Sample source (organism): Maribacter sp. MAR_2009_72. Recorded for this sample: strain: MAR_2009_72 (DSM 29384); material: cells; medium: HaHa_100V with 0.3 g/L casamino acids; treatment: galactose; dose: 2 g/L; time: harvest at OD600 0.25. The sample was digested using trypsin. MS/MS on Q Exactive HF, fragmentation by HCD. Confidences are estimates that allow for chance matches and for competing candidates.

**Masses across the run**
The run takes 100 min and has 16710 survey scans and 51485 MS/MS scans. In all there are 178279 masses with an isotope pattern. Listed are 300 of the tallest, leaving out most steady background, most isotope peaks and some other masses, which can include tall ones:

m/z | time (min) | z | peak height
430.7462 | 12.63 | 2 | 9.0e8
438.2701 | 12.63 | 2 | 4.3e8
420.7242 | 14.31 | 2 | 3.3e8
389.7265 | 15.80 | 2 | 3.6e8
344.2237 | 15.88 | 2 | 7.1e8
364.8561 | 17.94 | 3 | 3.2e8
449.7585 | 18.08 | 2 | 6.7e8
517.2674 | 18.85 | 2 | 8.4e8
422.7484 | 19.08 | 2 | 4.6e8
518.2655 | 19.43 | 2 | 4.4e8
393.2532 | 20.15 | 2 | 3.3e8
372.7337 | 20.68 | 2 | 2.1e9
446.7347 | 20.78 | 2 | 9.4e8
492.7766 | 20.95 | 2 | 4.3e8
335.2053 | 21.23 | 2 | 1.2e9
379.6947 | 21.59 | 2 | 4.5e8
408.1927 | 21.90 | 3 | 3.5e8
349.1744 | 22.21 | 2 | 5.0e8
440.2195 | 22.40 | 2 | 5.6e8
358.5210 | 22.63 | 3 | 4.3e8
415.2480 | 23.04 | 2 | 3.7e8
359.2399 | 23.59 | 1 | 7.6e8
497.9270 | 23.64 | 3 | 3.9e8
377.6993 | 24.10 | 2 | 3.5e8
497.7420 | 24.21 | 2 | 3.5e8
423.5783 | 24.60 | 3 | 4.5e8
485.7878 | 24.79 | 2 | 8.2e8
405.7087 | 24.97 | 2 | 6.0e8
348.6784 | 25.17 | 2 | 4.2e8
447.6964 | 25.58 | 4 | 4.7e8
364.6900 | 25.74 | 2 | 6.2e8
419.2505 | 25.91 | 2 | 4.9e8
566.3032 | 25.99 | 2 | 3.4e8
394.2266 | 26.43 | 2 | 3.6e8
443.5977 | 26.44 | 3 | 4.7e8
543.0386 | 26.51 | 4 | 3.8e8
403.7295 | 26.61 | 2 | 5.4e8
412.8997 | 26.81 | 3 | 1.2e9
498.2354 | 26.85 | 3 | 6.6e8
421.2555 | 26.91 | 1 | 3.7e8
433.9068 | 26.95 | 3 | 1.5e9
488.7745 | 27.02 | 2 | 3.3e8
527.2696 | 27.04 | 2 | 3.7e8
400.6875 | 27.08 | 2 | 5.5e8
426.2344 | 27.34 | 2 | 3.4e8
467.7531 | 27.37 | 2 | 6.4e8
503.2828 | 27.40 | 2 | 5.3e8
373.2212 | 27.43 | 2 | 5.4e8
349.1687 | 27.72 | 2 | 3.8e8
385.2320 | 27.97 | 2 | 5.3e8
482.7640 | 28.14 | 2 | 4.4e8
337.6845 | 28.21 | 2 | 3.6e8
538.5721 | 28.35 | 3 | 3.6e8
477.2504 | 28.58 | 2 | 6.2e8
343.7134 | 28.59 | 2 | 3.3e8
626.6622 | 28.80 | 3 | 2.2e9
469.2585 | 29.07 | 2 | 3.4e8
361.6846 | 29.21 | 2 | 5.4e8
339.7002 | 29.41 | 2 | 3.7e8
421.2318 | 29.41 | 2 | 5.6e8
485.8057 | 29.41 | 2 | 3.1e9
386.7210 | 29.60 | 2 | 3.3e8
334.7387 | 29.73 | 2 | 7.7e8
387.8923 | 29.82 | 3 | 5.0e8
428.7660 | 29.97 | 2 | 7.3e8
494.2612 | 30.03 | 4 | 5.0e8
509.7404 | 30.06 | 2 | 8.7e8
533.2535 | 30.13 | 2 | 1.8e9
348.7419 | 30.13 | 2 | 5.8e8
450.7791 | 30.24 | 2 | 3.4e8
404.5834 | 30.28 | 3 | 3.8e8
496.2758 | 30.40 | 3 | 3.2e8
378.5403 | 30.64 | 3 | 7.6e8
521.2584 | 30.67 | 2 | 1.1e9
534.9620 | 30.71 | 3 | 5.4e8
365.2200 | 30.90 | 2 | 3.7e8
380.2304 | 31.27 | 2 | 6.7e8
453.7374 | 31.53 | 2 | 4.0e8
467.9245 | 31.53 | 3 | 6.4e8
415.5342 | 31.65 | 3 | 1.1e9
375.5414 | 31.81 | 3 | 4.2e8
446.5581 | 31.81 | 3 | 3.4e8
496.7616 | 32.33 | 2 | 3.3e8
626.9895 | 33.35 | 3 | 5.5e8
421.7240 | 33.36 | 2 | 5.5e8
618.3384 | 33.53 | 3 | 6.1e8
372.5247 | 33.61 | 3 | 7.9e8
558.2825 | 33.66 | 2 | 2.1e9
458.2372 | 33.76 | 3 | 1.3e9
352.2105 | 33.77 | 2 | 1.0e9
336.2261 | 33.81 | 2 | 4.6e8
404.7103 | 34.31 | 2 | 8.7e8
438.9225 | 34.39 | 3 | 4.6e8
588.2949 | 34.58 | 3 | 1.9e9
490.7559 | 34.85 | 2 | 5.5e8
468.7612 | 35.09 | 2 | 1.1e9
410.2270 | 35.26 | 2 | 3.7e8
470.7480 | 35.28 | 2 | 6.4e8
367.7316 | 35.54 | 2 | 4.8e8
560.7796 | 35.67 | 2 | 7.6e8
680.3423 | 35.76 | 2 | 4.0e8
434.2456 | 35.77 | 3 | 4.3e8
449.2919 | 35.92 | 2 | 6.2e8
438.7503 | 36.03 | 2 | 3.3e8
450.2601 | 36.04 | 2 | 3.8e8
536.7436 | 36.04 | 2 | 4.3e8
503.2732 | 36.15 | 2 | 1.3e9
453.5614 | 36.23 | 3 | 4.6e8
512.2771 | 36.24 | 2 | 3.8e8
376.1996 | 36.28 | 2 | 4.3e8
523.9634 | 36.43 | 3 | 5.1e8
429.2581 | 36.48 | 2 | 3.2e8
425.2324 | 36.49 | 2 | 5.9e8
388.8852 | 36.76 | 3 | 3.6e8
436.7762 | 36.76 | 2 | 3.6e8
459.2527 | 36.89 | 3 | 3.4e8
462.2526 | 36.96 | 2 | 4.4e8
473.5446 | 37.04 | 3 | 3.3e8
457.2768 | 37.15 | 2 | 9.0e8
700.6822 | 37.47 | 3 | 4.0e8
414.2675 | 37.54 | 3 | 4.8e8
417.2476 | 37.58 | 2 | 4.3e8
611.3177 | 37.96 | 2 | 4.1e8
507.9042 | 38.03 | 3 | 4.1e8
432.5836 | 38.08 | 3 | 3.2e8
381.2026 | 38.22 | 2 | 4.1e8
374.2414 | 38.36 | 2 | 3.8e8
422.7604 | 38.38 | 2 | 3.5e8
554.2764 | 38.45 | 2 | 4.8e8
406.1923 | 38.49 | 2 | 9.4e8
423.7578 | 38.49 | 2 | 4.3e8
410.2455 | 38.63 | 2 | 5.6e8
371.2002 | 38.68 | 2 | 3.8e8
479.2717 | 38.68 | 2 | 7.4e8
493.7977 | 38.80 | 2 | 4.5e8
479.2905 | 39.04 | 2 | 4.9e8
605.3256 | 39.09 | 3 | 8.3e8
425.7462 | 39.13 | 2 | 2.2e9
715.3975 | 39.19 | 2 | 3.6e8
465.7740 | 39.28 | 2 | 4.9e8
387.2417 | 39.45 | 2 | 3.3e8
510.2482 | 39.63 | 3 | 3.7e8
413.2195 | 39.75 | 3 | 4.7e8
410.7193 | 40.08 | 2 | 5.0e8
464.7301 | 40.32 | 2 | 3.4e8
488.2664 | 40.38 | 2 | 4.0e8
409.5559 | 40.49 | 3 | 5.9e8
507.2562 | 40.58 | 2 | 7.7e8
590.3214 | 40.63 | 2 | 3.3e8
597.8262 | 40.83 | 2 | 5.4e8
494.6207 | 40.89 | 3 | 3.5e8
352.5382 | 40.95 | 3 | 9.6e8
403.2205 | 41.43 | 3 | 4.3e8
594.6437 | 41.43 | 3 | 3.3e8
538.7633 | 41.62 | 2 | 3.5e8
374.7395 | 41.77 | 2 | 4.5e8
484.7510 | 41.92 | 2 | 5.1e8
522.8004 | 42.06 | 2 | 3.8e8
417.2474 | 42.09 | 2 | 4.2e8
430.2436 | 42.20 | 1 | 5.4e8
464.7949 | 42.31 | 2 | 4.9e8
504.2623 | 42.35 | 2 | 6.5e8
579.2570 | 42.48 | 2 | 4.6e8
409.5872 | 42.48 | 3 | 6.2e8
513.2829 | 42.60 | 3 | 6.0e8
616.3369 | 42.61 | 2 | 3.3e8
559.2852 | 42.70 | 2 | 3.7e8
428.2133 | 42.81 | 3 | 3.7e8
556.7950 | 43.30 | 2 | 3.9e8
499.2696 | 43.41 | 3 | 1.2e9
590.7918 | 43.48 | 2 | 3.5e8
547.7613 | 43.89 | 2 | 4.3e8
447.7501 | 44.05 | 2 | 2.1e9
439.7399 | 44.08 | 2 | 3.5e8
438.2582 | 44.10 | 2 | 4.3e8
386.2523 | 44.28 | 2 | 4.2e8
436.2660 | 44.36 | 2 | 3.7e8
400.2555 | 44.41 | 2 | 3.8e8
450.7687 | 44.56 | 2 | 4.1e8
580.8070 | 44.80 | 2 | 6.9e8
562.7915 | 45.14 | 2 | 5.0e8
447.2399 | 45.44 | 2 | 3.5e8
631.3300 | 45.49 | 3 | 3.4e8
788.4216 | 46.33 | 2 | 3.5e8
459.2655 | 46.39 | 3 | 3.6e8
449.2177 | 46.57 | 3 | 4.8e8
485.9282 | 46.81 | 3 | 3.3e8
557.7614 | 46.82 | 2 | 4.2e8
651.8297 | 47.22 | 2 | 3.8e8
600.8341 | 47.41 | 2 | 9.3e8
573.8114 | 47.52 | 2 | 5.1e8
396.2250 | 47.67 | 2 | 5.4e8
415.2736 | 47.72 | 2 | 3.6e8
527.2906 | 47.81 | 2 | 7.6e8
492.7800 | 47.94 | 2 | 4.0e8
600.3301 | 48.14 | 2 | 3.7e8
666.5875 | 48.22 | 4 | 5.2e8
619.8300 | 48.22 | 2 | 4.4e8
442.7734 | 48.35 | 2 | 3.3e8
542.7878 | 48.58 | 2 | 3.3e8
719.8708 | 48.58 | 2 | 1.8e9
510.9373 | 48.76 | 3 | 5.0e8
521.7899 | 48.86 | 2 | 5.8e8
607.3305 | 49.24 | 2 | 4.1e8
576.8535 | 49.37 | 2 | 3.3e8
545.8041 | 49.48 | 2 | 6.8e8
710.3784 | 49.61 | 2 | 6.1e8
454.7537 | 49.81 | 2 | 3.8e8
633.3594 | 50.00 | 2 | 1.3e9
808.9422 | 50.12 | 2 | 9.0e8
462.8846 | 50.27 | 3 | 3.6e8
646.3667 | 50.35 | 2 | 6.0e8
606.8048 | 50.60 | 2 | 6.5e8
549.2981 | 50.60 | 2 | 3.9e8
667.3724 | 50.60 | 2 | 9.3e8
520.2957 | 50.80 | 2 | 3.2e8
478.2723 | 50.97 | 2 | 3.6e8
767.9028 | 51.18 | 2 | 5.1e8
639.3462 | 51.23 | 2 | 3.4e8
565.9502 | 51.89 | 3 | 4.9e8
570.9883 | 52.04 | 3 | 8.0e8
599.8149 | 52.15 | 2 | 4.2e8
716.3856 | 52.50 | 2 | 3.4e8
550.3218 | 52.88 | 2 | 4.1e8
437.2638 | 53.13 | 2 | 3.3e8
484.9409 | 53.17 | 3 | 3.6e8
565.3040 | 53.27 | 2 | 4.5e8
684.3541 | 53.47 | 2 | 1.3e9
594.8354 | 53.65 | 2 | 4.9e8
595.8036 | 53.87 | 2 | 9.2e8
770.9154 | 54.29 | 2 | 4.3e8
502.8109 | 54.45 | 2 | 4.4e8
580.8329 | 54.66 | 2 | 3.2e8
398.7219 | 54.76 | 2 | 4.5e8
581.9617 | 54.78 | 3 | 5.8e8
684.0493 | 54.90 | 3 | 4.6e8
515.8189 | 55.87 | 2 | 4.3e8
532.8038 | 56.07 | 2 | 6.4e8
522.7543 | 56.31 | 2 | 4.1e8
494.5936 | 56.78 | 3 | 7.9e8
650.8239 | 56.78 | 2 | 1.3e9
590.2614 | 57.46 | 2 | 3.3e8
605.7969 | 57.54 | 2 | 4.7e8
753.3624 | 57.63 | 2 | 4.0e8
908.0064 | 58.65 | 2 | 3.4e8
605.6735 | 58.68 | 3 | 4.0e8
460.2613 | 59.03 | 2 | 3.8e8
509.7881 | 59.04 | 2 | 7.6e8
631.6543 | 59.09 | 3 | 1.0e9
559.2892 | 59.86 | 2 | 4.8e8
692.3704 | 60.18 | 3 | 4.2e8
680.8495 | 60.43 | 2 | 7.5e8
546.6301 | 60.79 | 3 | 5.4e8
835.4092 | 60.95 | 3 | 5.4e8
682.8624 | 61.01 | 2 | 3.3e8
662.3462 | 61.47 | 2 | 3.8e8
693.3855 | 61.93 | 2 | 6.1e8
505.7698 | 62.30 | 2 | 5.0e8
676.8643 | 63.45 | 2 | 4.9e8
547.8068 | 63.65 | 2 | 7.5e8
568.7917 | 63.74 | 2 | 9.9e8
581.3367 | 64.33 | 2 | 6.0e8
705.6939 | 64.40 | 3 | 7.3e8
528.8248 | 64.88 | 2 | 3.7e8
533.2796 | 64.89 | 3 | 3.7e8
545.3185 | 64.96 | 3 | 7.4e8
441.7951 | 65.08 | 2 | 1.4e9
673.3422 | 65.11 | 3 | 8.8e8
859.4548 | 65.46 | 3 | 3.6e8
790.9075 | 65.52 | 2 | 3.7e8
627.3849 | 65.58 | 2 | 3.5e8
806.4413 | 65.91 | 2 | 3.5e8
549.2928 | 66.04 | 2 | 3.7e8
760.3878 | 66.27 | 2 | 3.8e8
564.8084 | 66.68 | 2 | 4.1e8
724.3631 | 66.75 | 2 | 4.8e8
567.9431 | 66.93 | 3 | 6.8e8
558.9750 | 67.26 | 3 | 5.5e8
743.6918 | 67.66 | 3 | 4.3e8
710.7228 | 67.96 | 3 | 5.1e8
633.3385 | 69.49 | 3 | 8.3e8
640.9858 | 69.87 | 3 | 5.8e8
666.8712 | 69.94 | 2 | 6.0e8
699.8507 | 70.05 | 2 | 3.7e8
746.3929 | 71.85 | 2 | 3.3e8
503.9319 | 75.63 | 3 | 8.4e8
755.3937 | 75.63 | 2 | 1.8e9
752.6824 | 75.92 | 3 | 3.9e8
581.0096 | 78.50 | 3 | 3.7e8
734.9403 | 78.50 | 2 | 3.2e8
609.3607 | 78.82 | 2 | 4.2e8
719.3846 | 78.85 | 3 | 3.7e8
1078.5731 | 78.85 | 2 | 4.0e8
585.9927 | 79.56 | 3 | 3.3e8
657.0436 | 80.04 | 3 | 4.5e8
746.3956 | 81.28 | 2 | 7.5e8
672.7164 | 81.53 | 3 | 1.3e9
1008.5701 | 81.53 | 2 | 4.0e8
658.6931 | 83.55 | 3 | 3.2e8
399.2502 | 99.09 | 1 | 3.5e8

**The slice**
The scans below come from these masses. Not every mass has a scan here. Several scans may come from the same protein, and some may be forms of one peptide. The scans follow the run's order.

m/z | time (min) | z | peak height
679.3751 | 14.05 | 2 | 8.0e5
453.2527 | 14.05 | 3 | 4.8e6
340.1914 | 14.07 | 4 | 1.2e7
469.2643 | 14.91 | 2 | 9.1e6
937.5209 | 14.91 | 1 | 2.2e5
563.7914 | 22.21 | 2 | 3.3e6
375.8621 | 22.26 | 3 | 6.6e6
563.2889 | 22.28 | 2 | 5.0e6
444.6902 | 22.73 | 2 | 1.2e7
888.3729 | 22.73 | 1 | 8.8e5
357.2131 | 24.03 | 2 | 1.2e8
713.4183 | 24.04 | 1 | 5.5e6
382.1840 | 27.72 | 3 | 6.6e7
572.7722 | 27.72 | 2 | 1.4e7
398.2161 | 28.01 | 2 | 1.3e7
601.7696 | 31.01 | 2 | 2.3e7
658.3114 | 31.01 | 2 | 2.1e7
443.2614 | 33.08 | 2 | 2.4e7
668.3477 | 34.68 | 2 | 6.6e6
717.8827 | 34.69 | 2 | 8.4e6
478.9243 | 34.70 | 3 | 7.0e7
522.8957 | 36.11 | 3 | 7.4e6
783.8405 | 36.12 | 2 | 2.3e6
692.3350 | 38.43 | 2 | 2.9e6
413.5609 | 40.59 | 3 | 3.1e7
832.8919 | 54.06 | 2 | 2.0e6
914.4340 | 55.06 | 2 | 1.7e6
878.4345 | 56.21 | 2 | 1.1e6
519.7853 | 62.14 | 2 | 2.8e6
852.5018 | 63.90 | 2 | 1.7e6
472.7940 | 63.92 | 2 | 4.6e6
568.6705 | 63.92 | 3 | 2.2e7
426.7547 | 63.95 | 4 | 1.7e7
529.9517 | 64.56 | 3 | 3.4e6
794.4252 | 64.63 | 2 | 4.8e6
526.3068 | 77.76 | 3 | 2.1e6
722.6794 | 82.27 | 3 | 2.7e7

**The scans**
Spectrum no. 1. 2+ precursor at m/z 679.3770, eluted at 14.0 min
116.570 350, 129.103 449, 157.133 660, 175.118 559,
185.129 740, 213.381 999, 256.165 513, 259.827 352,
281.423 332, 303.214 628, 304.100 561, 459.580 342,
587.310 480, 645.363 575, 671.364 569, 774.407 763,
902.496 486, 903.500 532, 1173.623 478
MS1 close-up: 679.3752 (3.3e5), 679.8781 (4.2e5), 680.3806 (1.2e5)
Proposed peptides:
* ALAAEKEVNEKR (confidence 99%)
Labelled peaks:
175.118	y1
303.214	y2
645.363	y5
774.407	y6
902.496	y7
1173.623	y10
587.310	y10++
185.129	b2
256.165	b3
157.133	a2
903.500	y7 isotope

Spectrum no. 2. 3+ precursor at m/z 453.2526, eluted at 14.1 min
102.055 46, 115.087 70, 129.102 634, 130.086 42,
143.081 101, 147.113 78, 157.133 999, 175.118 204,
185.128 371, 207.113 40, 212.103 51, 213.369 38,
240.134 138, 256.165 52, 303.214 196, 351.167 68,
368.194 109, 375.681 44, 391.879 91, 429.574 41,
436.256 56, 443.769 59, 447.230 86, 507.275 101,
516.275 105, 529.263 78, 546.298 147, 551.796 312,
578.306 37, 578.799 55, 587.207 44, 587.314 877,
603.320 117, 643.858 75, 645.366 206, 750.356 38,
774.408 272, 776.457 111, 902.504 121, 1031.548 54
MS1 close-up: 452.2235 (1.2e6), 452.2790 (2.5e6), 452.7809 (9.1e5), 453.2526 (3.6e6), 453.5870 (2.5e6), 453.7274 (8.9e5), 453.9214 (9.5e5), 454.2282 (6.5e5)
Same neutral mass as scan 1, in a different charge state and at about the same time. The peaks in common include that scan's b2, b3, y1, y2, y5, y6, y7 and y10++.
Proposed peptides:
* ALAAEKEVNEKR (confidence 99%)
Labelled peaks:
175.118	y1
303.214	y2
546.298	y4
645.366	y5
774.408	y6
902.504	y7
1031.548	y8
516.275	y8++
551.796	y9++
587.314	y10++
391.879	y10+++
643.858	y11++
429.574	y11+++
185.128	b2
256.165	b3
507.275	y8-H2O++
578.306	y10-H2O++
578.799	y10-NH3++
157.133	a2
115.087	internal AA-CO
143.081	internal AA
102.055	immonium E

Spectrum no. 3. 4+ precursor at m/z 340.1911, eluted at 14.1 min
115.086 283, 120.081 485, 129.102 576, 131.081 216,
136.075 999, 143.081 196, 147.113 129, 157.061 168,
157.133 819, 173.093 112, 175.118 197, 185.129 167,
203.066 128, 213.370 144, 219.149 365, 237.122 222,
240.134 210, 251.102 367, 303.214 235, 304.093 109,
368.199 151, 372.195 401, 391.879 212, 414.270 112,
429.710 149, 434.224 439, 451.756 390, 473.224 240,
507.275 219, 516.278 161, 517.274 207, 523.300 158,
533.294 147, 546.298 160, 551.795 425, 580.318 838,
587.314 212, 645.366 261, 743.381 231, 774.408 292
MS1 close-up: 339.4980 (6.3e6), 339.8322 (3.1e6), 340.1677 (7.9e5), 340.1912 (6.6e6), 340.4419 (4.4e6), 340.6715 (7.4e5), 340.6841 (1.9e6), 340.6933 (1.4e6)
The same neutral mass as scan 2, at another charge and at about the same time. Recurring here: scan 2's y2, y4, y5, y6, y8++, y9++, y10++ and y10+++.
Proposed peptides:
* ALAAEKEVNEKR (confidence 99%)
Labelled peaks:
175.118	y1
303.214	y2
546.298	y4
645.366	y5
774.408	y6
451.756	y7++
516.278	y8++
551.795	y9++
368.199	y9+++
587.314	y10++
391.879	y10+++
185.129	b2
507.275	y8-H2O++
157.133	a2

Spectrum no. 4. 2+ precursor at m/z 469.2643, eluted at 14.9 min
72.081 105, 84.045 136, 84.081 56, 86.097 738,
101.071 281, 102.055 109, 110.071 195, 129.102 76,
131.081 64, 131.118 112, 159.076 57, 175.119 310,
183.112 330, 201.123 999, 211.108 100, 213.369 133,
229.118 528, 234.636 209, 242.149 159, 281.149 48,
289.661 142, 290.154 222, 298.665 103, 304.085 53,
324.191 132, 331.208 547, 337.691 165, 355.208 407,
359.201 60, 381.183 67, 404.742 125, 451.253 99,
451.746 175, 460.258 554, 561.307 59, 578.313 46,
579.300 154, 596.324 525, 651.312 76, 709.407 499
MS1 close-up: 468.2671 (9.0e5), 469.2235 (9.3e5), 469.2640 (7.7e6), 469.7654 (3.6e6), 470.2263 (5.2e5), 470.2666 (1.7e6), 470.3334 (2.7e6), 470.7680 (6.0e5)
Proposed peptides:
* EVLQHGVR (confidence 95%)
Labelled peaks:
175.119	y1
331.208	y3
234.636	y4++
596.324	y5
298.665	y5++
709.407	y6
355.208	y6++
404.742	y7++
229.118	b2
579.300	y5-NH3
290.154	y5-NH3++
211.108	b2-H2O
324.191	b3-H2O
102.055	a1
201.123	a2
460.258	parent-H2O++
242.149	internal LQ
72.081	immonium V
84.045	immonium E-H2O
86.097	immonium L/I
101.071	immonium Q
110.071	immonium H

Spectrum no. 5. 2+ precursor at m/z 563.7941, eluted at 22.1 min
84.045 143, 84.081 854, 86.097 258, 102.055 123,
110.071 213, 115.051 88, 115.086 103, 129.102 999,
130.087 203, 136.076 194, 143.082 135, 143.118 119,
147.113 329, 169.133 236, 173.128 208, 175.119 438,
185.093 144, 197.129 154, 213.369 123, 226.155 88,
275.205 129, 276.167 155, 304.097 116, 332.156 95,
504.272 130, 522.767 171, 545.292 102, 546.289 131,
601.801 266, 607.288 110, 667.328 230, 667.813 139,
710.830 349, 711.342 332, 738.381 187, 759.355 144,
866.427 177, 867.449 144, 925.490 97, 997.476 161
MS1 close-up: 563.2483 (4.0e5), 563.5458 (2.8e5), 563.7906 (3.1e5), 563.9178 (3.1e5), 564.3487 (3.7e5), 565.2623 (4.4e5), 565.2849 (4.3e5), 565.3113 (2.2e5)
Proposed peptides:
* KMQAYLSER picked at isotope +1 (confidence 99%)
Labelled peaks:
175.119	y1
504.272	y4
667.328	y5
738.381	y6
866.427	y7
997.476	y8
84.045	immonium E-H2O
84.081	immonium K-NH3
86.097	immonium L/I
102.055	immonium E
136.076	immonium Y

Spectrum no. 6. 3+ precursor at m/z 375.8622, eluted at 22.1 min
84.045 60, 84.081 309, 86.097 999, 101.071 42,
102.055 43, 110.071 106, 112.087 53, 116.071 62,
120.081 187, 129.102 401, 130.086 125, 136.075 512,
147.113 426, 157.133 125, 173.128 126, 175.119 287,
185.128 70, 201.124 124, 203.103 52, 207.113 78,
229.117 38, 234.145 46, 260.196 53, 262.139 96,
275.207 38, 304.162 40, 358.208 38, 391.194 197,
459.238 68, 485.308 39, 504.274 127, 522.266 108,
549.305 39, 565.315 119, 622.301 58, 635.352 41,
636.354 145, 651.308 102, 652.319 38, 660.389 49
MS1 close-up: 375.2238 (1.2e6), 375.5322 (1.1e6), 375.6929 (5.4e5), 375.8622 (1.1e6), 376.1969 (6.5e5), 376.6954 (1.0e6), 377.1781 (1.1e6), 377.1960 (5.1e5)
Proposed peptides:
* KMQAYLSER (confidence 99%)
Labelled peaks:
175.119	y1
304.162	y2
391.194	y3
504.274	y4
459.238	b4
622.301	b5
173.128	internal LS-CO
201.124	internal LS
84.045	immonium E-H2O
84.081	immonium K-NH3
86.097	immonium L/I
101.071	immonium Q
102.055	immonium E
112.087	immonium R-NH3
136.075	immonium Y

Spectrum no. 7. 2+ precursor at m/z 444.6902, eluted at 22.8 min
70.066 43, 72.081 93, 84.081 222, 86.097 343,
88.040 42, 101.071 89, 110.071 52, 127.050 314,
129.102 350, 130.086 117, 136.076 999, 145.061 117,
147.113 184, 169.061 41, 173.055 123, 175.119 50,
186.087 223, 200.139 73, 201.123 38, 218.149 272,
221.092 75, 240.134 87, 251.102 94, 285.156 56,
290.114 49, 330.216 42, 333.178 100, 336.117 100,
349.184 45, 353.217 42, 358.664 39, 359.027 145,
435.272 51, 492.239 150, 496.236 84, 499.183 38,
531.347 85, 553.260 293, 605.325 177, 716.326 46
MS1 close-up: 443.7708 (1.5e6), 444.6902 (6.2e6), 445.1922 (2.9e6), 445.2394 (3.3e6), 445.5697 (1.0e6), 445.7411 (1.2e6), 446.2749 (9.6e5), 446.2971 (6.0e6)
Proposed peptides:
* GDYGYDAK (confidence 99%)
Labelled peaks:
147.113	y1
218.149	y2
333.178	y3
496.236	y4
553.260	y5
716.326	y6
358.664	y6++
173.055	b2
336.117	b3
129.102	y1-H2O
130.086	y1-NH3
200.139	y2-H2O
201.123	y2-NH3
145.061	a2
221.092	internal YG
499.183	internal DYGY
84.081	immonium K-NH3
88.040	immonium D
136.076	immonium Y

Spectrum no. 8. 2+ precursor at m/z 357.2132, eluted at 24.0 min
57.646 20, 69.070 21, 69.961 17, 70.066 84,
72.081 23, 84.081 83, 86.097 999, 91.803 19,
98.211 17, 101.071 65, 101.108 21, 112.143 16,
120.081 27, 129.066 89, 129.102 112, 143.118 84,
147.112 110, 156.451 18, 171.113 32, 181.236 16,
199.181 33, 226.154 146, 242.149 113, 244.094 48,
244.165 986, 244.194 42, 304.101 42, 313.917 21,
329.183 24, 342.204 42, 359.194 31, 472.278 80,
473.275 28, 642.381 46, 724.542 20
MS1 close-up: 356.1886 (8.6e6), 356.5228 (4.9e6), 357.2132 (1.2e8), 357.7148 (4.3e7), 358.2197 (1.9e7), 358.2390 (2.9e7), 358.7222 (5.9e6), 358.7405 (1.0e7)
Proposed peptides:
* AGIIDPK (confidence 99%)
Labelled peaks:
147.112	y1
244.165	y2
359.194	y3
472.278	y4
642.381	y6
129.066	b2
242.149	b3
129.102	y1-H2O
226.154	y2-H2O
101.071	a2
143.118	internal GI-CO
171.113	internal GI
342.204	internal IID
70.066	immonium P
84.081	immonium K-NH3
86.097	immonium L/I
101.108	immonium K

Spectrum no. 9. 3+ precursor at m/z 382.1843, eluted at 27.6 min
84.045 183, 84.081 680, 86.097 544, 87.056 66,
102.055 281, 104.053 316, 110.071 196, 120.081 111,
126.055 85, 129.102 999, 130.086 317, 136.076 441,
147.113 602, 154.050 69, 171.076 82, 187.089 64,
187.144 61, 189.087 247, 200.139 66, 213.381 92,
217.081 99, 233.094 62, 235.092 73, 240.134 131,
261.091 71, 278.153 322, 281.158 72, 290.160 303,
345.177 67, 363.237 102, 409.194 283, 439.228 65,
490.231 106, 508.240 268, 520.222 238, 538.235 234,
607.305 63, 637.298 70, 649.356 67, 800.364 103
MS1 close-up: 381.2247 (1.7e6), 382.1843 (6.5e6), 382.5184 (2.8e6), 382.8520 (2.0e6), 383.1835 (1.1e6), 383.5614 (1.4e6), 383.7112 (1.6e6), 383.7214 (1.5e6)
Proposed peptides:
* SEKYVEMMK (confidence 99%)
Labelled peaks:
147.113	y1
278.153	y2
409.194	y3
538.235	y4
637.298	y5
800.364	y6
217.081	b2
345.177	b3
508.240	b4
607.305	b5
129.102	y1-H2O
130.086	y1-NH3
520.222	y4-H2O
490.231	b4-H2O
189.087	a2
233.094	internal EM-CO
261.091	internal EM
84.045	immonium E-H2O
84.081	immonium K-NH3
102.055	immonium E
104.053	immonium M
136.076	immonium Y

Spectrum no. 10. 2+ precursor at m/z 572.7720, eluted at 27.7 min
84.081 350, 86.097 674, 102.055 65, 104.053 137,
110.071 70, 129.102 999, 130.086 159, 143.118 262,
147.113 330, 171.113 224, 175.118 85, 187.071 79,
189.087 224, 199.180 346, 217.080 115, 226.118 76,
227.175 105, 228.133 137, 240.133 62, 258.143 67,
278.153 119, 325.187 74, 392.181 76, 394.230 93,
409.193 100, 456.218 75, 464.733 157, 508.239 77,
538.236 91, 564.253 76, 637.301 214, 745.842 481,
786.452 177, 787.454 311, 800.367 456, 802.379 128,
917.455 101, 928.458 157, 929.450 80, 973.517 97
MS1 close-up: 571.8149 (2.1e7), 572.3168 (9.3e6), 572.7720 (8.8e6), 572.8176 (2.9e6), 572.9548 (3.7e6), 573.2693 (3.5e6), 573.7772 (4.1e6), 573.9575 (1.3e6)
The same neutral mass as scan 9, at another charge and at about the same time. Recurring here: that scan's b2, b4, y1, y2, y3, y4, y5 and y6.
Proposed peptides:
* SEKYVEMMK (confidence 99%)
Labelled peaks:
147.113	y1
278.153	y2
409.193	y3
538.236	y4
637.301	y5
800.367	y6
928.458	y7
464.733	y7++
217.080	b2
508.239	b4
129.102	y1-H2O
130.086	y1-NH3
456.218	y7-NH3++
189.087	a2
564.253	parent-NH3++
392.181	internal YVE
84.081	immonium K-NH3
102.055	immonium E
104.053	immonium M

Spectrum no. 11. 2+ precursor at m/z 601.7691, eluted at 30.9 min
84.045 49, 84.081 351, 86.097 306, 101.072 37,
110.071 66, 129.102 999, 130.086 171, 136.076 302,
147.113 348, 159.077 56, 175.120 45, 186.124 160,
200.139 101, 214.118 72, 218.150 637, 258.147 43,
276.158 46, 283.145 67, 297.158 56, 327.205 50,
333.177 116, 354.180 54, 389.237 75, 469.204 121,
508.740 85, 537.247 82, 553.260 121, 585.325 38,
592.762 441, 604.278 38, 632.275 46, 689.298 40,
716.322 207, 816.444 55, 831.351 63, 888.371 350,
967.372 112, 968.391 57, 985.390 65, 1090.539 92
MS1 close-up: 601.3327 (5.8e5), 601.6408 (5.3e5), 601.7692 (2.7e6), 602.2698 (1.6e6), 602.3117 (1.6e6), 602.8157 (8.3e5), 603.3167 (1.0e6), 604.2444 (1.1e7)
Compared with scan 7, this peptide measures about 314.16 Da heavier. The peaks in common include that scan's y1, y2, y3, y5 and y6.
Proposed peptides:
* EGKGDYGYDAK (confidence 99%)
Labelled peaks:
147.113	y1
218.150	y2
333.177	y3
553.260	y5
716.322	y6
831.351	y7
888.371	y8
508.740	y9++
537.247	y10++
985.390	b9
129.102	y1-H2O
130.086	y1-NH3
200.139	y2-H2O
297.158	b3-H2O
354.180	b4-H2O
469.204	b5-H2O
967.372	b9-H2O
159.077	a2
592.762	parent-H2O++
186.124	internal GK
84.045	immonium E-H2O
84.081	immonium K-NH3
136.076	immonium Y

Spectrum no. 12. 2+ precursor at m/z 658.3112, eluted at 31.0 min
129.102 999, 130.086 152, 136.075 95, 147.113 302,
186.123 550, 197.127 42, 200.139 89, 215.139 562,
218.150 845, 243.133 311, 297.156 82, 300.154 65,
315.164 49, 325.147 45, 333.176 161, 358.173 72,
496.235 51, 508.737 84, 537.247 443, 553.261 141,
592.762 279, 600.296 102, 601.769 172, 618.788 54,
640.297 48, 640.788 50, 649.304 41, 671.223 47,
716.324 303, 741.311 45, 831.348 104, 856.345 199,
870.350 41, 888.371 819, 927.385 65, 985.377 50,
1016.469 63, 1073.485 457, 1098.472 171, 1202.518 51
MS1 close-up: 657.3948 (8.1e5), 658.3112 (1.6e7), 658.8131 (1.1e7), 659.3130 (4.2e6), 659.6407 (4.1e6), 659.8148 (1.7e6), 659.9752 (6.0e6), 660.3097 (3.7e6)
Relative to scan 11, the neutral mass is about 113.08 Da heavier. The two peak together, so the shorter may have broken off the longer in the ion source. The peaks in common include that scan's y2, y3, y5, y6, y7, y8, y9++ and y10++. Shifted by that mass: scan 11's b9 to 1098.472 (b10 here).
Proposed peptides:
* LEGKGDYGYDAK (confidence 99%)
Labelled peaks:
147.113	y1
218.150	y2
333.176	y3
496.235	y4
553.261	y5
716.324	y6
831.348	y7
888.371	y8
1016.469	y9
508.737	y9++
1073.485	y10
537.247	y10++
601.769	y11++
243.133	b2
300.154	b3
600.296	b6
1098.472	b10
129.102	y1-H2O
130.086	y1-NH3
200.139	y2-H2O
315.164	y3-H2O
592.762	y11-H2O++
215.139	a2
649.304	parent-H2O++
186.123	internal GK
358.173	internal GKGD
136.075	immonium Y

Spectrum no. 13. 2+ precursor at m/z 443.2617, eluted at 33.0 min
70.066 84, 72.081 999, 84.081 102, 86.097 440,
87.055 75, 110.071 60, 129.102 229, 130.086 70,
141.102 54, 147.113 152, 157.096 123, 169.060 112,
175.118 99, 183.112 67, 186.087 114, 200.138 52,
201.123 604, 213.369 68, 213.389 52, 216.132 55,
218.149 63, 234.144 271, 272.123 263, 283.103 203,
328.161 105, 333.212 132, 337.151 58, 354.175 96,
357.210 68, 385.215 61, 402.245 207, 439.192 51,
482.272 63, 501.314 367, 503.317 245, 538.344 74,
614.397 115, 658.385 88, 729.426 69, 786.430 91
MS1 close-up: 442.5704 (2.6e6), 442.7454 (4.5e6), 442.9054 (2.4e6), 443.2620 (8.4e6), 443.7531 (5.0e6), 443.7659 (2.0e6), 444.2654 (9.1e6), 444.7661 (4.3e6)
Proposed peptides:
* VGDIVINR (confidence 99%)
Labelled peaks:
175.118	y1
402.245	y3
501.314	y4
614.397	y5
729.426	y6
157.096	b2
272.123	b3
129.102	a2
72.081	immonium V
86.097	immonium L/I
87.055	immonium N

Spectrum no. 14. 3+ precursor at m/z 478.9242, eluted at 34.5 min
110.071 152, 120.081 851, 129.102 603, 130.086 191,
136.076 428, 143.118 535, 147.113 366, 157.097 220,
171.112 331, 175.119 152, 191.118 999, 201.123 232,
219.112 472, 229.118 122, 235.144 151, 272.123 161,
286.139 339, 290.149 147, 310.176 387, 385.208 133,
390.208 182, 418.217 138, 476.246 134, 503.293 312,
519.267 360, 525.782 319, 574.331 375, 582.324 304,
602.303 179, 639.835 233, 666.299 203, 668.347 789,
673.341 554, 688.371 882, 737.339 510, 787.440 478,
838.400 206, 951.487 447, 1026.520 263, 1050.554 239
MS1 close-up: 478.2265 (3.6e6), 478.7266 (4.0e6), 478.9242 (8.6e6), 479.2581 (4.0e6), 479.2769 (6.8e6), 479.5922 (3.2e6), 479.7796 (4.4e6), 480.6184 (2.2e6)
Relative to scan 13, the neutral mass is about 549.24 Da heavier. Recurring here: that scan's b2 and b3. Moved by the same mass: scan 13's y3 to 951.487 (y7 here), y4 to 1050.554 (y8 here).
Proposed peptides:
* VGDIVINREEYK (confidence 99%)
Labelled peaks:
147.113	y1
310.176	y2
838.400	y6
951.487	y7
476.246	y7++
1050.554	y8
525.782	y8++
582.324	y9++
639.835	y10++
668.347	y11++
157.097	b2
272.123	b3
385.208	b4
130.086	y1-NH3
129.102	a2
286.139	internal GDI
136.076	immonium Y
Likely co-fragmented peptide: GIVNALQSR (2+), giving b2 171.112, y1 175.119, y3 390.208, y4 503.293, y5 574.331, y6 688.371, y7 787.440

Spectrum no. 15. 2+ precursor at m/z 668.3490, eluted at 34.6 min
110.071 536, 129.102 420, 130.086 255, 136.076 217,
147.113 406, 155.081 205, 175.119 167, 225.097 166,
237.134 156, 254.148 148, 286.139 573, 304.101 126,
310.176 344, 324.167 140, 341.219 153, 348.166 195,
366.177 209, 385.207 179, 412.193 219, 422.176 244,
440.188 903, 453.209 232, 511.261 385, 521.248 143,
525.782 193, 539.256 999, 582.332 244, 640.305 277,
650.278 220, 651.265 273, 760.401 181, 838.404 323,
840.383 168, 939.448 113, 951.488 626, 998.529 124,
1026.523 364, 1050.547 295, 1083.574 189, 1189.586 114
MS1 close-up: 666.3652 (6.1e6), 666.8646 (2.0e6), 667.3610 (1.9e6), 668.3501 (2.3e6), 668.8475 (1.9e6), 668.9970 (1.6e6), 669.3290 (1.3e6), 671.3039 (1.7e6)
Relative to scan 14, the neutral mass is about 99.07 Da lighter. The two peak together, so the shorter may have broken off the longer in the ion source. Recurring here: scan 14's y1, y2, y6, y7, y8 and y8++. Shifted by that mass: scan 14's b4 to 286.139 (b3 here).
Proposed peptides:
* GDIVINREEYK (confidence 99%)
Labelled peaks:
147.113	y1
310.176	y2
838.404	y6
951.488	y7
1050.547	y8
525.782	y8++
286.139	b3
385.207	b4
1026.523	b9
1189.586	b10
129.102	y1-H2O
130.086	y1-NH3
998.529	a9
136.076	immonium Y

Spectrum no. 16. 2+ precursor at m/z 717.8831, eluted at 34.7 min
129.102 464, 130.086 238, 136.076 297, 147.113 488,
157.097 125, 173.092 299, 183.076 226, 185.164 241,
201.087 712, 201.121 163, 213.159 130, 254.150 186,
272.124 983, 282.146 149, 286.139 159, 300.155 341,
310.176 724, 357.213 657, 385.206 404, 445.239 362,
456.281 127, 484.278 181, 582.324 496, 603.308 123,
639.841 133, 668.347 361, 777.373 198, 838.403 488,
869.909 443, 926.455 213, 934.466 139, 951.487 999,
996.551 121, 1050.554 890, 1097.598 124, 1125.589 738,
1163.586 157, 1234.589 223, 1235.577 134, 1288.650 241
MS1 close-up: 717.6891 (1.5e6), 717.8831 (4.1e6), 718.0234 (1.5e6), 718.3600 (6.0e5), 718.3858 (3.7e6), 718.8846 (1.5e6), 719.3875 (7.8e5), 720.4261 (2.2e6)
The same neutral mass as scan 14, at another charge and at about the same time. The peaks in common include scan 14's y1, y2, y6, y7, y8, y9++, y10++ and y11++.
Proposed peptides:
* VGDIVINREEYK (confidence 99%)
Labelled peaks:
147.113	y1
310.176	y2
838.403	y6
951.487	y7
1050.554	y8
582.324	y9++
639.841	y10++
668.347	y11++
157.097	b2
272.124	b3
385.206	b4
484.278	b5
996.551	b9
1125.589	b10
1288.650	b11
130.086	y1-NH3
934.466	y7-NH3
129.102	a2
357.213	a4
456.281	a5
1097.598	a10
185.164	internal IV-CO
213.159	internal IV
286.139	internal GDI
136.076	immonium Y

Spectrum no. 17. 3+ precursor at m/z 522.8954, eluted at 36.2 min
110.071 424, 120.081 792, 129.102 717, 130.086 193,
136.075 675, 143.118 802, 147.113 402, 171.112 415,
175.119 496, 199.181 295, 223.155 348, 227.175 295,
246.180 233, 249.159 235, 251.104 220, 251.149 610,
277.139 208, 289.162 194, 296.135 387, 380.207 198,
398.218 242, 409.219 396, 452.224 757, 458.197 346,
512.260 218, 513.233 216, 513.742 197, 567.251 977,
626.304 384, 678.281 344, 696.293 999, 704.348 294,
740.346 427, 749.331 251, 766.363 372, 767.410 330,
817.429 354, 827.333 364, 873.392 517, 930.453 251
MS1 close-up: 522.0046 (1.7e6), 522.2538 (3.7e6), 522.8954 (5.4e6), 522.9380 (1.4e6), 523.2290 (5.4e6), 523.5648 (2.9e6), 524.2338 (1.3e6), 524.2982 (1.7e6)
Proposed peptides:
* HLFNNNMEDYNR (confidence 99%)
Labelled peaks:
175.119	y1
289.162	y2
452.224	y3
567.251	y4
696.293	y5
827.333	y6
251.149	b2
398.218	b3
512.260	b4
626.304	b5
740.346	b6
678.281	y5-H2O
380.207	b3-H2O
223.155	a2
110.071	immonium H
120.081	immonium F
136.075	immonium Y

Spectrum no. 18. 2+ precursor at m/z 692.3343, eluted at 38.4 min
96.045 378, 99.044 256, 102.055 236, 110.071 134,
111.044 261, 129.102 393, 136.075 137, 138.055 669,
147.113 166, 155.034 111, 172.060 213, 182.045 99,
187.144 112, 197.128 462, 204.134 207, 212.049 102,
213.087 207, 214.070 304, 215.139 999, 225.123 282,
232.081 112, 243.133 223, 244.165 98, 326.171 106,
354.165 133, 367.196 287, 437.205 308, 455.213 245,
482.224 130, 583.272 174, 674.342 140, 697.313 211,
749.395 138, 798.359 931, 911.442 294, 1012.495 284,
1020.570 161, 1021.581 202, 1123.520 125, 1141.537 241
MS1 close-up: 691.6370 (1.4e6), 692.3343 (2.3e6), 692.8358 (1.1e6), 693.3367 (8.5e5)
Proposed peptides:
* EIETITNTDYGK (confidence 99%)
Labelled peaks:
147.113	y1
204.134	y2
367.196	y3
482.224	y4
583.272	y5
697.313	y6
798.359	y7
911.442	y8
1012.495	y9
1141.537	y10
243.133	b2
129.102	y1-H2O
1123.520	y10-H2O
225.123	b2-H2O
354.165	b3-H2O
455.213	b4-H2O
102.055	a1
215.139	a2
136.075	immonium Y

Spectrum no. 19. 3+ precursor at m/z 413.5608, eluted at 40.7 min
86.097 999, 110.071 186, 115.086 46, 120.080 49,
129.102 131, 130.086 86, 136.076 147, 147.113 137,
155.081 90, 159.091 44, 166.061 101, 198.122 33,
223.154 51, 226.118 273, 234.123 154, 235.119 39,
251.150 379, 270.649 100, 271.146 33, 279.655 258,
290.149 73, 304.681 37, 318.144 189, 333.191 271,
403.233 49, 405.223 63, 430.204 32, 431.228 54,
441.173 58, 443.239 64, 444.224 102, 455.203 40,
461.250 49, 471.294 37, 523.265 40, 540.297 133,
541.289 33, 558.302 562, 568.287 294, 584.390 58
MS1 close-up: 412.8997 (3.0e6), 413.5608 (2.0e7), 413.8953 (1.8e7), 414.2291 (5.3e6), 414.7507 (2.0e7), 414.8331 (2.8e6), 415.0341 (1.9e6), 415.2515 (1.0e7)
Proposed peptides:
* IHPGYLPQWK (confidence 99%)
Labelled peaks:
147.113	y1
333.191	y2
461.250	y3
558.302	y4
279.655	y4++
251.150	b2
405.223	b4
568.287	b5
129.102	y1-H2O
130.086	y1-NH3
443.239	y3-H2O
444.224	y3-NH3
223.154	a2
155.081	internal PG
198.122	internal PQ-CO
226.118	internal PQ
235.119	internal HP
318.144	internal PGY
431.228	internal PGYL
455.203	internal HPGY
86.097	immonium L/I
110.071	immonium H
136.076	immonium Y
159.091	immonium W

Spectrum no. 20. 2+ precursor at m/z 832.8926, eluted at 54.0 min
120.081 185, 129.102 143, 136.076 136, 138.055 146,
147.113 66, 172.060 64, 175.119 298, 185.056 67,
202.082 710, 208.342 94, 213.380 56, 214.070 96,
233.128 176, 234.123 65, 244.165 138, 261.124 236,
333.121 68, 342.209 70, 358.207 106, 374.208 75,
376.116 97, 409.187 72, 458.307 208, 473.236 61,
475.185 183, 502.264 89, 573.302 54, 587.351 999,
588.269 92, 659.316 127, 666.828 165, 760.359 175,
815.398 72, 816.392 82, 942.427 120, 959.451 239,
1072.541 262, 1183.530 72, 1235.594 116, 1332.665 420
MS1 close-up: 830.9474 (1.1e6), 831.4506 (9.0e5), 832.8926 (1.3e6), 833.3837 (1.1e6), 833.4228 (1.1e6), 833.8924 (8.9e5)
Proposed peptides:
* SNMPYLQATWDNPK (confidence 99%)
Labelled peaks:
147.113	y1
244.165	y2
358.207	y3
473.236	y4
659.316	y5
760.359	y6
959.451	y8
1072.541	y9
1235.594	y10
1332.665	y11
666.828	y11++
202.082	b2
333.121	b3
129.102	y1-H2O
942.427	y8-NH3
185.056	b2-NH3
233.128	internal PY-CO
261.124	internal PY
374.208	internal PYL
502.264	internal PYLQ
573.302	internal PYLQA
136.076	immonium Y

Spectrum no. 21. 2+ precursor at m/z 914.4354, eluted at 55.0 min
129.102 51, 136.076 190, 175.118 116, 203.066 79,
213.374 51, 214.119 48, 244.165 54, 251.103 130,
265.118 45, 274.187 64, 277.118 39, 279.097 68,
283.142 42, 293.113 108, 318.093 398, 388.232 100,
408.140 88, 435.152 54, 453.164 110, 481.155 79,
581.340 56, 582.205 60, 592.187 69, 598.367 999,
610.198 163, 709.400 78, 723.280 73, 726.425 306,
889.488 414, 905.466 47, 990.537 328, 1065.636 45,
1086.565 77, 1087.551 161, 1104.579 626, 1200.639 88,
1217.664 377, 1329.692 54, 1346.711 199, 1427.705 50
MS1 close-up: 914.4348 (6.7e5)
Proposed peptides:
* SDDYELNTYQPLNVR picked at isotope +1 (confidence 99%)
Labelled peaks:
175.118	y1
274.187	y2
388.232	y3
598.367	y5
726.425	y6
889.488	y7
990.537	y8
1104.579	y9
1217.664	y10
1346.711	y11
203.066	b2
318.093	b3
481.155	b4
610.198	b5
723.280	b6
581.340	y5-NH3
709.400	y6-NH3
1086.565	y9-H2O
1087.551	y9-NH3
1200.639	y10-NH3
592.187	b5-H2O
453.164	a4
582.205	a5
214.119	internal NV
251.103	internal DY-CO
265.118	internal TY
279.097	internal DY
293.113	internal YE
408.140	internal DYE
136.076	immonium Y

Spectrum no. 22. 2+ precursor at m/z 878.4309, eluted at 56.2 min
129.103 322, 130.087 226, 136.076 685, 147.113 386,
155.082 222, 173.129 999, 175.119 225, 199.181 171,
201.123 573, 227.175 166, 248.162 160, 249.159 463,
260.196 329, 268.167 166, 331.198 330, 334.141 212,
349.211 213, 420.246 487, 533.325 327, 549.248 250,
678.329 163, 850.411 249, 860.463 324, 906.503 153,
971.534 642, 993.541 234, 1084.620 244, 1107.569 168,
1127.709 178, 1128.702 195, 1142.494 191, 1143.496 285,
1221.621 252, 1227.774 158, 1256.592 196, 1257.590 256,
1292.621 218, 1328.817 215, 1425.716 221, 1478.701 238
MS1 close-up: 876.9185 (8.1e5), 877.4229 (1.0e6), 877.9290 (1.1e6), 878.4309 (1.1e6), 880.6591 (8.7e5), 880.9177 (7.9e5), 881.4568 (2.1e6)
Proposed peptides:
* SLEGFNNSEMIIATTK picked at isotope +1 (confidence 99%)
Labelled peaks:
147.113	y1
248.162	y2
349.211	y3
420.246	y4
533.325	y5
906.503	y8
993.541	y9
1107.569	y10
1221.621	y11
1425.716	y13
201.123	b2
129.103	y1-H2O
130.087	y1-NH3
331.198	y3-H2O
173.129	a2
199.181	internal II-CO
227.175	internal II
334.141	internal EGF

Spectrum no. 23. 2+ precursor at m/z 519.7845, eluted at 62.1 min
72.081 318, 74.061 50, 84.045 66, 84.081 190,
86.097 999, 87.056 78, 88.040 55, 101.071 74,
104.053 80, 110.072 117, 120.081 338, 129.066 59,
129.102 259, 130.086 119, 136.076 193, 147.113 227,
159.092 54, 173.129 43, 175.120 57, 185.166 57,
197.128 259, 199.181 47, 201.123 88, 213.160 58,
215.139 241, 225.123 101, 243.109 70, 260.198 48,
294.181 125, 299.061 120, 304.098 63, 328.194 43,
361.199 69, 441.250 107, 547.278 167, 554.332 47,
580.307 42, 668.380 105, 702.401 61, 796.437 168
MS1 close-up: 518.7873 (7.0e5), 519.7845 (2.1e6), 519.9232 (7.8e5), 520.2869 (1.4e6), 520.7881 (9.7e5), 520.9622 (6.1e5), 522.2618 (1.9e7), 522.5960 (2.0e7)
Proposed peptides:
* ELGANLFFK (confidence 99%)
Labelled peaks:
147.113	y1
294.181	y2
441.250	y3
554.332	y4
668.380	y5
796.437	y7
129.102	y1-H2O
130.086	y1-NH3
225.123	b2-H2O
580.307	b6-H2O
215.139	a2
101.071	internal GA-CO
129.066	internal GA
243.109	internal GAN
84.045	immonium E-H2O
84.081	immonium K-NH3
86.097	immonium L/I
87.056	immonium N
120.081	immonium F

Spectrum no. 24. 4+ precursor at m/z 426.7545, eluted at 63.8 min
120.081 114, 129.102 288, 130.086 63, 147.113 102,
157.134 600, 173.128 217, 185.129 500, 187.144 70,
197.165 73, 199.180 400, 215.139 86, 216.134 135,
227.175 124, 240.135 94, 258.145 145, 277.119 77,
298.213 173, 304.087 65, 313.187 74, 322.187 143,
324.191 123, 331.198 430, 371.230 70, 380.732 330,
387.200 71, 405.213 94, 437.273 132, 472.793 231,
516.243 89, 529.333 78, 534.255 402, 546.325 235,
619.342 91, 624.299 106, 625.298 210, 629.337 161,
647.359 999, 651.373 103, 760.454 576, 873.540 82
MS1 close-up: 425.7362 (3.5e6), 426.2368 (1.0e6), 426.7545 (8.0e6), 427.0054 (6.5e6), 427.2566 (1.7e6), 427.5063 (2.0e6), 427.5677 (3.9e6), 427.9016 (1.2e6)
Proposed peptides:
* KEFELLALLTSKPSK (confidence 99%)
Labelled peaks:
147.113	y1
331.198	y3
546.325	y5
324.191	y6++
760.454	y7
380.732	y7++
873.540	y8
437.273	y8++
472.793	y9++
529.333	y10++
258.145	b2
405.213	b3
534.255	b4
129.102	y1-H2O
130.086	y1-NH3
216.134	y2-H2O
313.187	y3-H2O
240.135	b2-H2O
387.200	b3-H2O
516.243	b4-H2O
157.134	internal LA-CO
185.129	internal LA
187.144	internal LT-CO
199.180	internal LL-CO
215.139	internal LT
227.175	internal LL
277.119	internal EF
298.213	internal LLA
120.081	immonium F

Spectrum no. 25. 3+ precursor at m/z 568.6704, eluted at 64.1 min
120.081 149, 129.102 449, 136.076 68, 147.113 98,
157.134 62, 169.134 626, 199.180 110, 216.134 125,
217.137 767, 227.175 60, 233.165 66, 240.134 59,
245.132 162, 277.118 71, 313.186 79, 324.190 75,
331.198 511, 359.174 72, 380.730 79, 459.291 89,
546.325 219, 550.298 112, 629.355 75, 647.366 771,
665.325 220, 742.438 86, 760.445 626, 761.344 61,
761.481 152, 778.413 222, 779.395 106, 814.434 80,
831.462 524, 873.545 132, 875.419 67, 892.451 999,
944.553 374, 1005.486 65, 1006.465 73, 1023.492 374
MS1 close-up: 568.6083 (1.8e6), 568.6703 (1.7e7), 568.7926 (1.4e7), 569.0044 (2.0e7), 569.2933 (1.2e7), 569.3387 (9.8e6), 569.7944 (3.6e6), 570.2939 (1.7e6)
The same neutral mass as scan 24, at another charge and at about the same time. Recurring here: that scan's y1, y3, y5, y6++, y7, y7++ and y8.
Proposed peptides:
* KEFELLALLTSKPSK (confidence 99%)
Labelled peaks:
147.113	y1
331.198	y3
459.291	y4
546.325	y5
647.366	y6
324.190	y6++
760.445	y7
380.730	y7++
873.545	y8
831.462	b7
944.553	b8
129.102	y1-H2O
216.134	y2-H2O
313.186	y3-H2O
629.355	y6-H2O
742.438	y7-H2O
240.134	b2-H2O
814.434	b7-NH3
199.180	internal LL-CO
227.175	internal LL
277.118	internal EF
120.081	immonium F
Likely co-fragmented peptide: IMNLDRFDI (2+), giving b2 245.132, b3 359.174, y4 550.298, y5 665.325, y6 778.413, y7 892.451, b8 1005.486, y8 1023.492

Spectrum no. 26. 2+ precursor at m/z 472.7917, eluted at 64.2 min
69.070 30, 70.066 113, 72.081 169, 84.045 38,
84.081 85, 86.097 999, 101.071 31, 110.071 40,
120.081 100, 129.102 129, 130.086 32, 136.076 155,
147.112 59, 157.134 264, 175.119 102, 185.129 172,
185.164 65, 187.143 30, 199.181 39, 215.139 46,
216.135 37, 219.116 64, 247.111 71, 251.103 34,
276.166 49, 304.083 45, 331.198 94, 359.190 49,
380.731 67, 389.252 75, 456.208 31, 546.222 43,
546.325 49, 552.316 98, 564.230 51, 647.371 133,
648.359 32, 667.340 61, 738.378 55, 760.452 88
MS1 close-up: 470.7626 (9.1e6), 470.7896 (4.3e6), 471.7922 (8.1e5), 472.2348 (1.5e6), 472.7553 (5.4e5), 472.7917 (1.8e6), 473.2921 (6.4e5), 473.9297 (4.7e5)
Compared with scan 24, the neutral mass is about 759.42 Da lighter. Recurring here: that scan's y1, y3, y5, y7 and y7++.
Proposed peptides:
* ALLTSKPSK (confidence 99%)
Labelled peaks:
147.112	y1
331.198	y3
546.325	y5
647.371	y6
760.452	y7
380.731	y7++
185.129	b2
129.102	y1-H2O
130.086	y1-NH3
216.135	y2-H2O
157.134	a2
187.143	internal LT-CO
215.139	internal LT
70.066	immonium P
84.081	immonium K-NH3
86.097	immonium L/I

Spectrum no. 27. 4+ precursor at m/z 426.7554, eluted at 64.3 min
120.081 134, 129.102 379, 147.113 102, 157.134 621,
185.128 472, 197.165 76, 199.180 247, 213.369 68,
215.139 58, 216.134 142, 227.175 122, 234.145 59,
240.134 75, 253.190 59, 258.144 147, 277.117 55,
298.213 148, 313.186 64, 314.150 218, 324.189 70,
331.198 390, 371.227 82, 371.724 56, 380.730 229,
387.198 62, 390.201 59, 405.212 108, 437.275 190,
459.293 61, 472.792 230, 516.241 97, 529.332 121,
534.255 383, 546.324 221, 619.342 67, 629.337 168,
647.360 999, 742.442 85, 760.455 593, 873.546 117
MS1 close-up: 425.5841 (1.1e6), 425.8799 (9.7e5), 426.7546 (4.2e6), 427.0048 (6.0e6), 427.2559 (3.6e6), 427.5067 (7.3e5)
Same neutral mass as scan 25, in a different charge state and at about the same time. Recurring here: that scan's y1, y3, y4, y5, y6++, y7, y7++ and y8.
Proposed peptides:
* KEFELLALLTSKPSK (confidence 99%)
Labelled peaks:
147.113	y1
234.145	y2
331.198	y3
459.293	y4
546.324	y5
324.189	y6++
760.455	y7
380.730	y7++
873.546	y8
437.275	y8++
472.792	y9++
529.332	y10++
258.144	b2
405.212	b3
534.255	b4
129.102	y1-H2O
216.134	y2-H2O
313.186	y3-H2O
742.442	y7-H2O
371.724	y7-H2O++
240.134	b2-H2O
387.198	b3-H2O
516.241	b4-H2O
157.134	internal LA-CO
185.128	internal LA
199.180	internal LL-CO
215.139	internal LT
227.175	internal LL
277.117	internal EF
298.213	internal LLA
390.201	internal FEL
120.081	immonium F

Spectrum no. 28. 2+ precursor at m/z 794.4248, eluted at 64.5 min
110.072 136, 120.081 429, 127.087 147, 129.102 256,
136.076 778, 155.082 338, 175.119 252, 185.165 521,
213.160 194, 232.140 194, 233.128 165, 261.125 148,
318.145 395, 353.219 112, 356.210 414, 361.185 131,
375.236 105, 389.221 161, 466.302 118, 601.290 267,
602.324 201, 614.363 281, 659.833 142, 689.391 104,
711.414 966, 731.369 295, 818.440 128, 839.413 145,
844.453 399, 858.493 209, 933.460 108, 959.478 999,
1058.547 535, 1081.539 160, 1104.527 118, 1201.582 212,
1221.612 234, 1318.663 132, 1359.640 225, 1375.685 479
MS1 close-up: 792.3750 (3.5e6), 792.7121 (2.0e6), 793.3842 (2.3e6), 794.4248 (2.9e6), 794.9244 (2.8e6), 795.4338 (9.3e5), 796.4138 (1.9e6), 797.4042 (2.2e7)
Proposed peptides:
* VIGPYVDIEQLEGR (confidence 99%)
Labelled peaks:
175.119	y1
232.140	y2
361.185	y3
602.324	y5
731.369	y6
844.453	y7
959.478	y8
1058.547	y9
1221.612	y10
1318.663	y11
659.833	y11++
1375.685	y12
213.160	b2
185.165	a2
127.087	internal GP-CO
155.082	internal GP
233.128	internal PY-CO
261.125	internal PY
318.145	internal GPY
136.076	immonium Y

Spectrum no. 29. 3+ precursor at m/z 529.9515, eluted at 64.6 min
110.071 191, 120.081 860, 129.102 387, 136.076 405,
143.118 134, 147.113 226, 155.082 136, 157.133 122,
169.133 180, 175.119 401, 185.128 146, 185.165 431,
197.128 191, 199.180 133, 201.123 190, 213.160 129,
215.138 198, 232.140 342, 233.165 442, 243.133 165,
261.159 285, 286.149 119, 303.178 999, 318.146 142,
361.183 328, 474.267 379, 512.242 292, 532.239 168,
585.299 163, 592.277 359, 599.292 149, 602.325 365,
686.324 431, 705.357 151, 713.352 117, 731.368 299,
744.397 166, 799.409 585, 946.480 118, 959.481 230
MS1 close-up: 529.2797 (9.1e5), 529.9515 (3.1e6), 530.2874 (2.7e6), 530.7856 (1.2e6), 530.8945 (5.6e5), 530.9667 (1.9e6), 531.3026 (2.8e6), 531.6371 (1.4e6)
Same neutral mass as scan 28, in a different charge state and at about the same time. Recurring here: that scan's b2, y1, y2, y3, y5, y6 and y8.
Proposed peptides:
* VIGPYVDIEQLEGR (confidence 99%)
Labelled peaks:
175.119	y1
232.140	y2
361.183	y3
474.267	y4
602.325	y5
731.368	y6
959.481	y8
213.160	b2
744.397	b7
585.299	y5-NH3
713.352	y6-H2O
185.165	a2
318.146	internal GPY
136.076	immonium Y

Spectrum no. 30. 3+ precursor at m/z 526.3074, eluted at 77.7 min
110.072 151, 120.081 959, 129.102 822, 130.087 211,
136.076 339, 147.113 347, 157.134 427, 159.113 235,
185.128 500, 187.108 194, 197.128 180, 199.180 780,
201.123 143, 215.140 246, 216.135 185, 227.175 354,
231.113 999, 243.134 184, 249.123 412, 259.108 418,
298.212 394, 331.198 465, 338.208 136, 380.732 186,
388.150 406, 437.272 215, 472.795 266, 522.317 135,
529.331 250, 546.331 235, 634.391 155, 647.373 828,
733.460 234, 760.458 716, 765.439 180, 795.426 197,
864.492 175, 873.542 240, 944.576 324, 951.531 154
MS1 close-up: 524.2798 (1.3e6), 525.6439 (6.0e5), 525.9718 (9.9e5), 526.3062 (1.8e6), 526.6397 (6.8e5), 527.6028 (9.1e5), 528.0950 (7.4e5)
Proposed peptides:
* EFELLALLTSKPSK picked at isotope +1 (confidence 99%)
Labelled peaks:
147.113	y1
331.198	y3
546.331	y5
647.373	y6
760.458	y7
380.732	y7++
873.542	y8
437.272	y8++
944.576	y9
472.795	y9++
529.331	y10++
129.102	y1-H2O
130.087	y1-NH3
216.135	y2-H2O
259.108	b2-H2O
388.150	b3-H2O
249.123	a2
157.134	internal LA-CO
185.128	internal LA
197.128	internal LT-H2O
199.180	internal LL-CO
215.140	internal LT
227.175	internal LL
243.134	internal EL
298.212	internal LLA
120.081	immonium F

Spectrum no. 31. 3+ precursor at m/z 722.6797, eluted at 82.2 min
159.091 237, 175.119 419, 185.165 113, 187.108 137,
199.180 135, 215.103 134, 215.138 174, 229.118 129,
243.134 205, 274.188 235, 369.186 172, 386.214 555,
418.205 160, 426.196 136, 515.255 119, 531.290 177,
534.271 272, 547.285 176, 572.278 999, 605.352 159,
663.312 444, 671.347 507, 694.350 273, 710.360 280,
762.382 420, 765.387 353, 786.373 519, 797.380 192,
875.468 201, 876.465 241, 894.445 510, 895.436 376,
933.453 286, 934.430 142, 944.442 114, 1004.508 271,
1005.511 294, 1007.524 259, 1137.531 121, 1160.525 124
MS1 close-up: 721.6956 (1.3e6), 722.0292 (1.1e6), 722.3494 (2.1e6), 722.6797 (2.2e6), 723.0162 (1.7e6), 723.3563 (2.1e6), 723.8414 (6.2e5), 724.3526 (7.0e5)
Proposed peptides: unassigned

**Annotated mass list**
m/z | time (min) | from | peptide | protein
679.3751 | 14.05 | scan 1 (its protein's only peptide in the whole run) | ALAAEKEVNEKR | rpsP (rests on one peptide)
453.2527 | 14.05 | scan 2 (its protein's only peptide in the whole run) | ALAAEKEVNEKR | rpsP (rests on one peptide)
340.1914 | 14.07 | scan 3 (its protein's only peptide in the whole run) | ALAAEKEVNEKR | rpsP (rests on one peptide)
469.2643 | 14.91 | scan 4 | EVLQHGVR | -
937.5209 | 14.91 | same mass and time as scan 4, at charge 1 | EVLQHGVR | -
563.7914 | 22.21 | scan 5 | KMQAYLSER picked at isotope +1 | -
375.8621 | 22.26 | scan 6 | KMQAYLSER | -
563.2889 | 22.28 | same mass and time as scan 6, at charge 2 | KMQAYLSER | -
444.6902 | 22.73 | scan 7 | GDYGYDAK | groEL
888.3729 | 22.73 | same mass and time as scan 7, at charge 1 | GDYGYDAK | groEL
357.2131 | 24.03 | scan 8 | AGIIDPK | groEL
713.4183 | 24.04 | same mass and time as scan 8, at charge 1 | AGIIDPK | groEL
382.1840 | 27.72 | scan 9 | SEKYVEMMK | groEL
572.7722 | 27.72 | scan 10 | SEKYVEMMK | groEL
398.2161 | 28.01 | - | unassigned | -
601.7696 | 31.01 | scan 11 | EGKGDYGYDAK | groEL
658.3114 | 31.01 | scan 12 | LEGKGDYGYDAK | groEL
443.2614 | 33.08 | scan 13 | VGDIVINR | Phosphate regulon transcriptional regulatory protein PhoB (A0A1H4K5N7)
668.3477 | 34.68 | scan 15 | GDIVINREEYK | Phosphate regulon transcriptional regulatory protein PhoB (A0A1H4K5N7)
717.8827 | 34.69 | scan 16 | VGDIVINREEYK | Phosphate regulon transcriptional regulatory protein PhoB (A0A1H4K5N7)
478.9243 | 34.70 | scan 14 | VGDIVINREEYK | Phosphate regulon transcriptional regulatory protein PhoB (A0A1H4K5N7)
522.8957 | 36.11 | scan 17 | HLFNNNMEDYNR | -
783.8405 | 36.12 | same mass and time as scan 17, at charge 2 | HLFNNNMEDYNR | -
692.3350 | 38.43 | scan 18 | EIETITNTDYGK | -
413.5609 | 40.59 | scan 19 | IHPGYLPQWK | -
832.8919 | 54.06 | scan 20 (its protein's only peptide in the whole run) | SNMPYLQATWDNPK | Thiosulfate dehydrogenase (A0A1H4TZK7) (rests on one peptide)
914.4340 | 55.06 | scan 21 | SDDYELNTYQPLNVR picked at isotope +1 | -
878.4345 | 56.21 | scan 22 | SLEGFNNSEMIIATTK picked at isotope +1 | -
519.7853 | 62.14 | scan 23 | ELGANLFFK | -
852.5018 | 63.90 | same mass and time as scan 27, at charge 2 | KEFELLALLTSKPSK | Phosphate regulon transcriptional regulatory protein PhoB (A0A1H4K5N7)
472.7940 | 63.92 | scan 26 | ALLTSKPSK | Phosphate regulon transcriptional regulatory protein PhoB (A0A1H4K5N7)
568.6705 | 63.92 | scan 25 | KEFELLALLTSKPSK | Phosphate regulon transcriptional regulatory protein PhoB (A0A1H4K5N7)
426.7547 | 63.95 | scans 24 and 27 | KEFELLALLTSKPSK | Phosphate regulon transcriptional regulatory protein PhoB (A0A1H4K5N7)
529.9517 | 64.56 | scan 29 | VIGPYVDIEQLEGR | -
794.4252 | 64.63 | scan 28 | VIGPYVDIEQLEGR | -
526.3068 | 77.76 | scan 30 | EFELLALLTSKPSK picked at isotope +1 | Phosphate regulon transcriptional regulatory protein PhoB (A0A1H4K5N7)
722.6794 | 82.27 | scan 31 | unassigned | -

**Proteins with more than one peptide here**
- Scans 7, 8, 9, 10, 11 and 12: 5 peptides of Chaperonin GroEL (groEL, A0ABY0TZC6, Maribacter dokdonensis). These scans cover residues 470-497 of its 544 residues.
- Scans 13, 14, 15, 16, 24, 25, 26, 27 and 30: 6 peptides of Phosphate regulon transcriptional regulatory protein PhoB (SAMN05192540_0768, A0A1H4K5N7, Maribacter dokdonensis). These scans cover residues 139-150 and 163-177 of its 228 residues.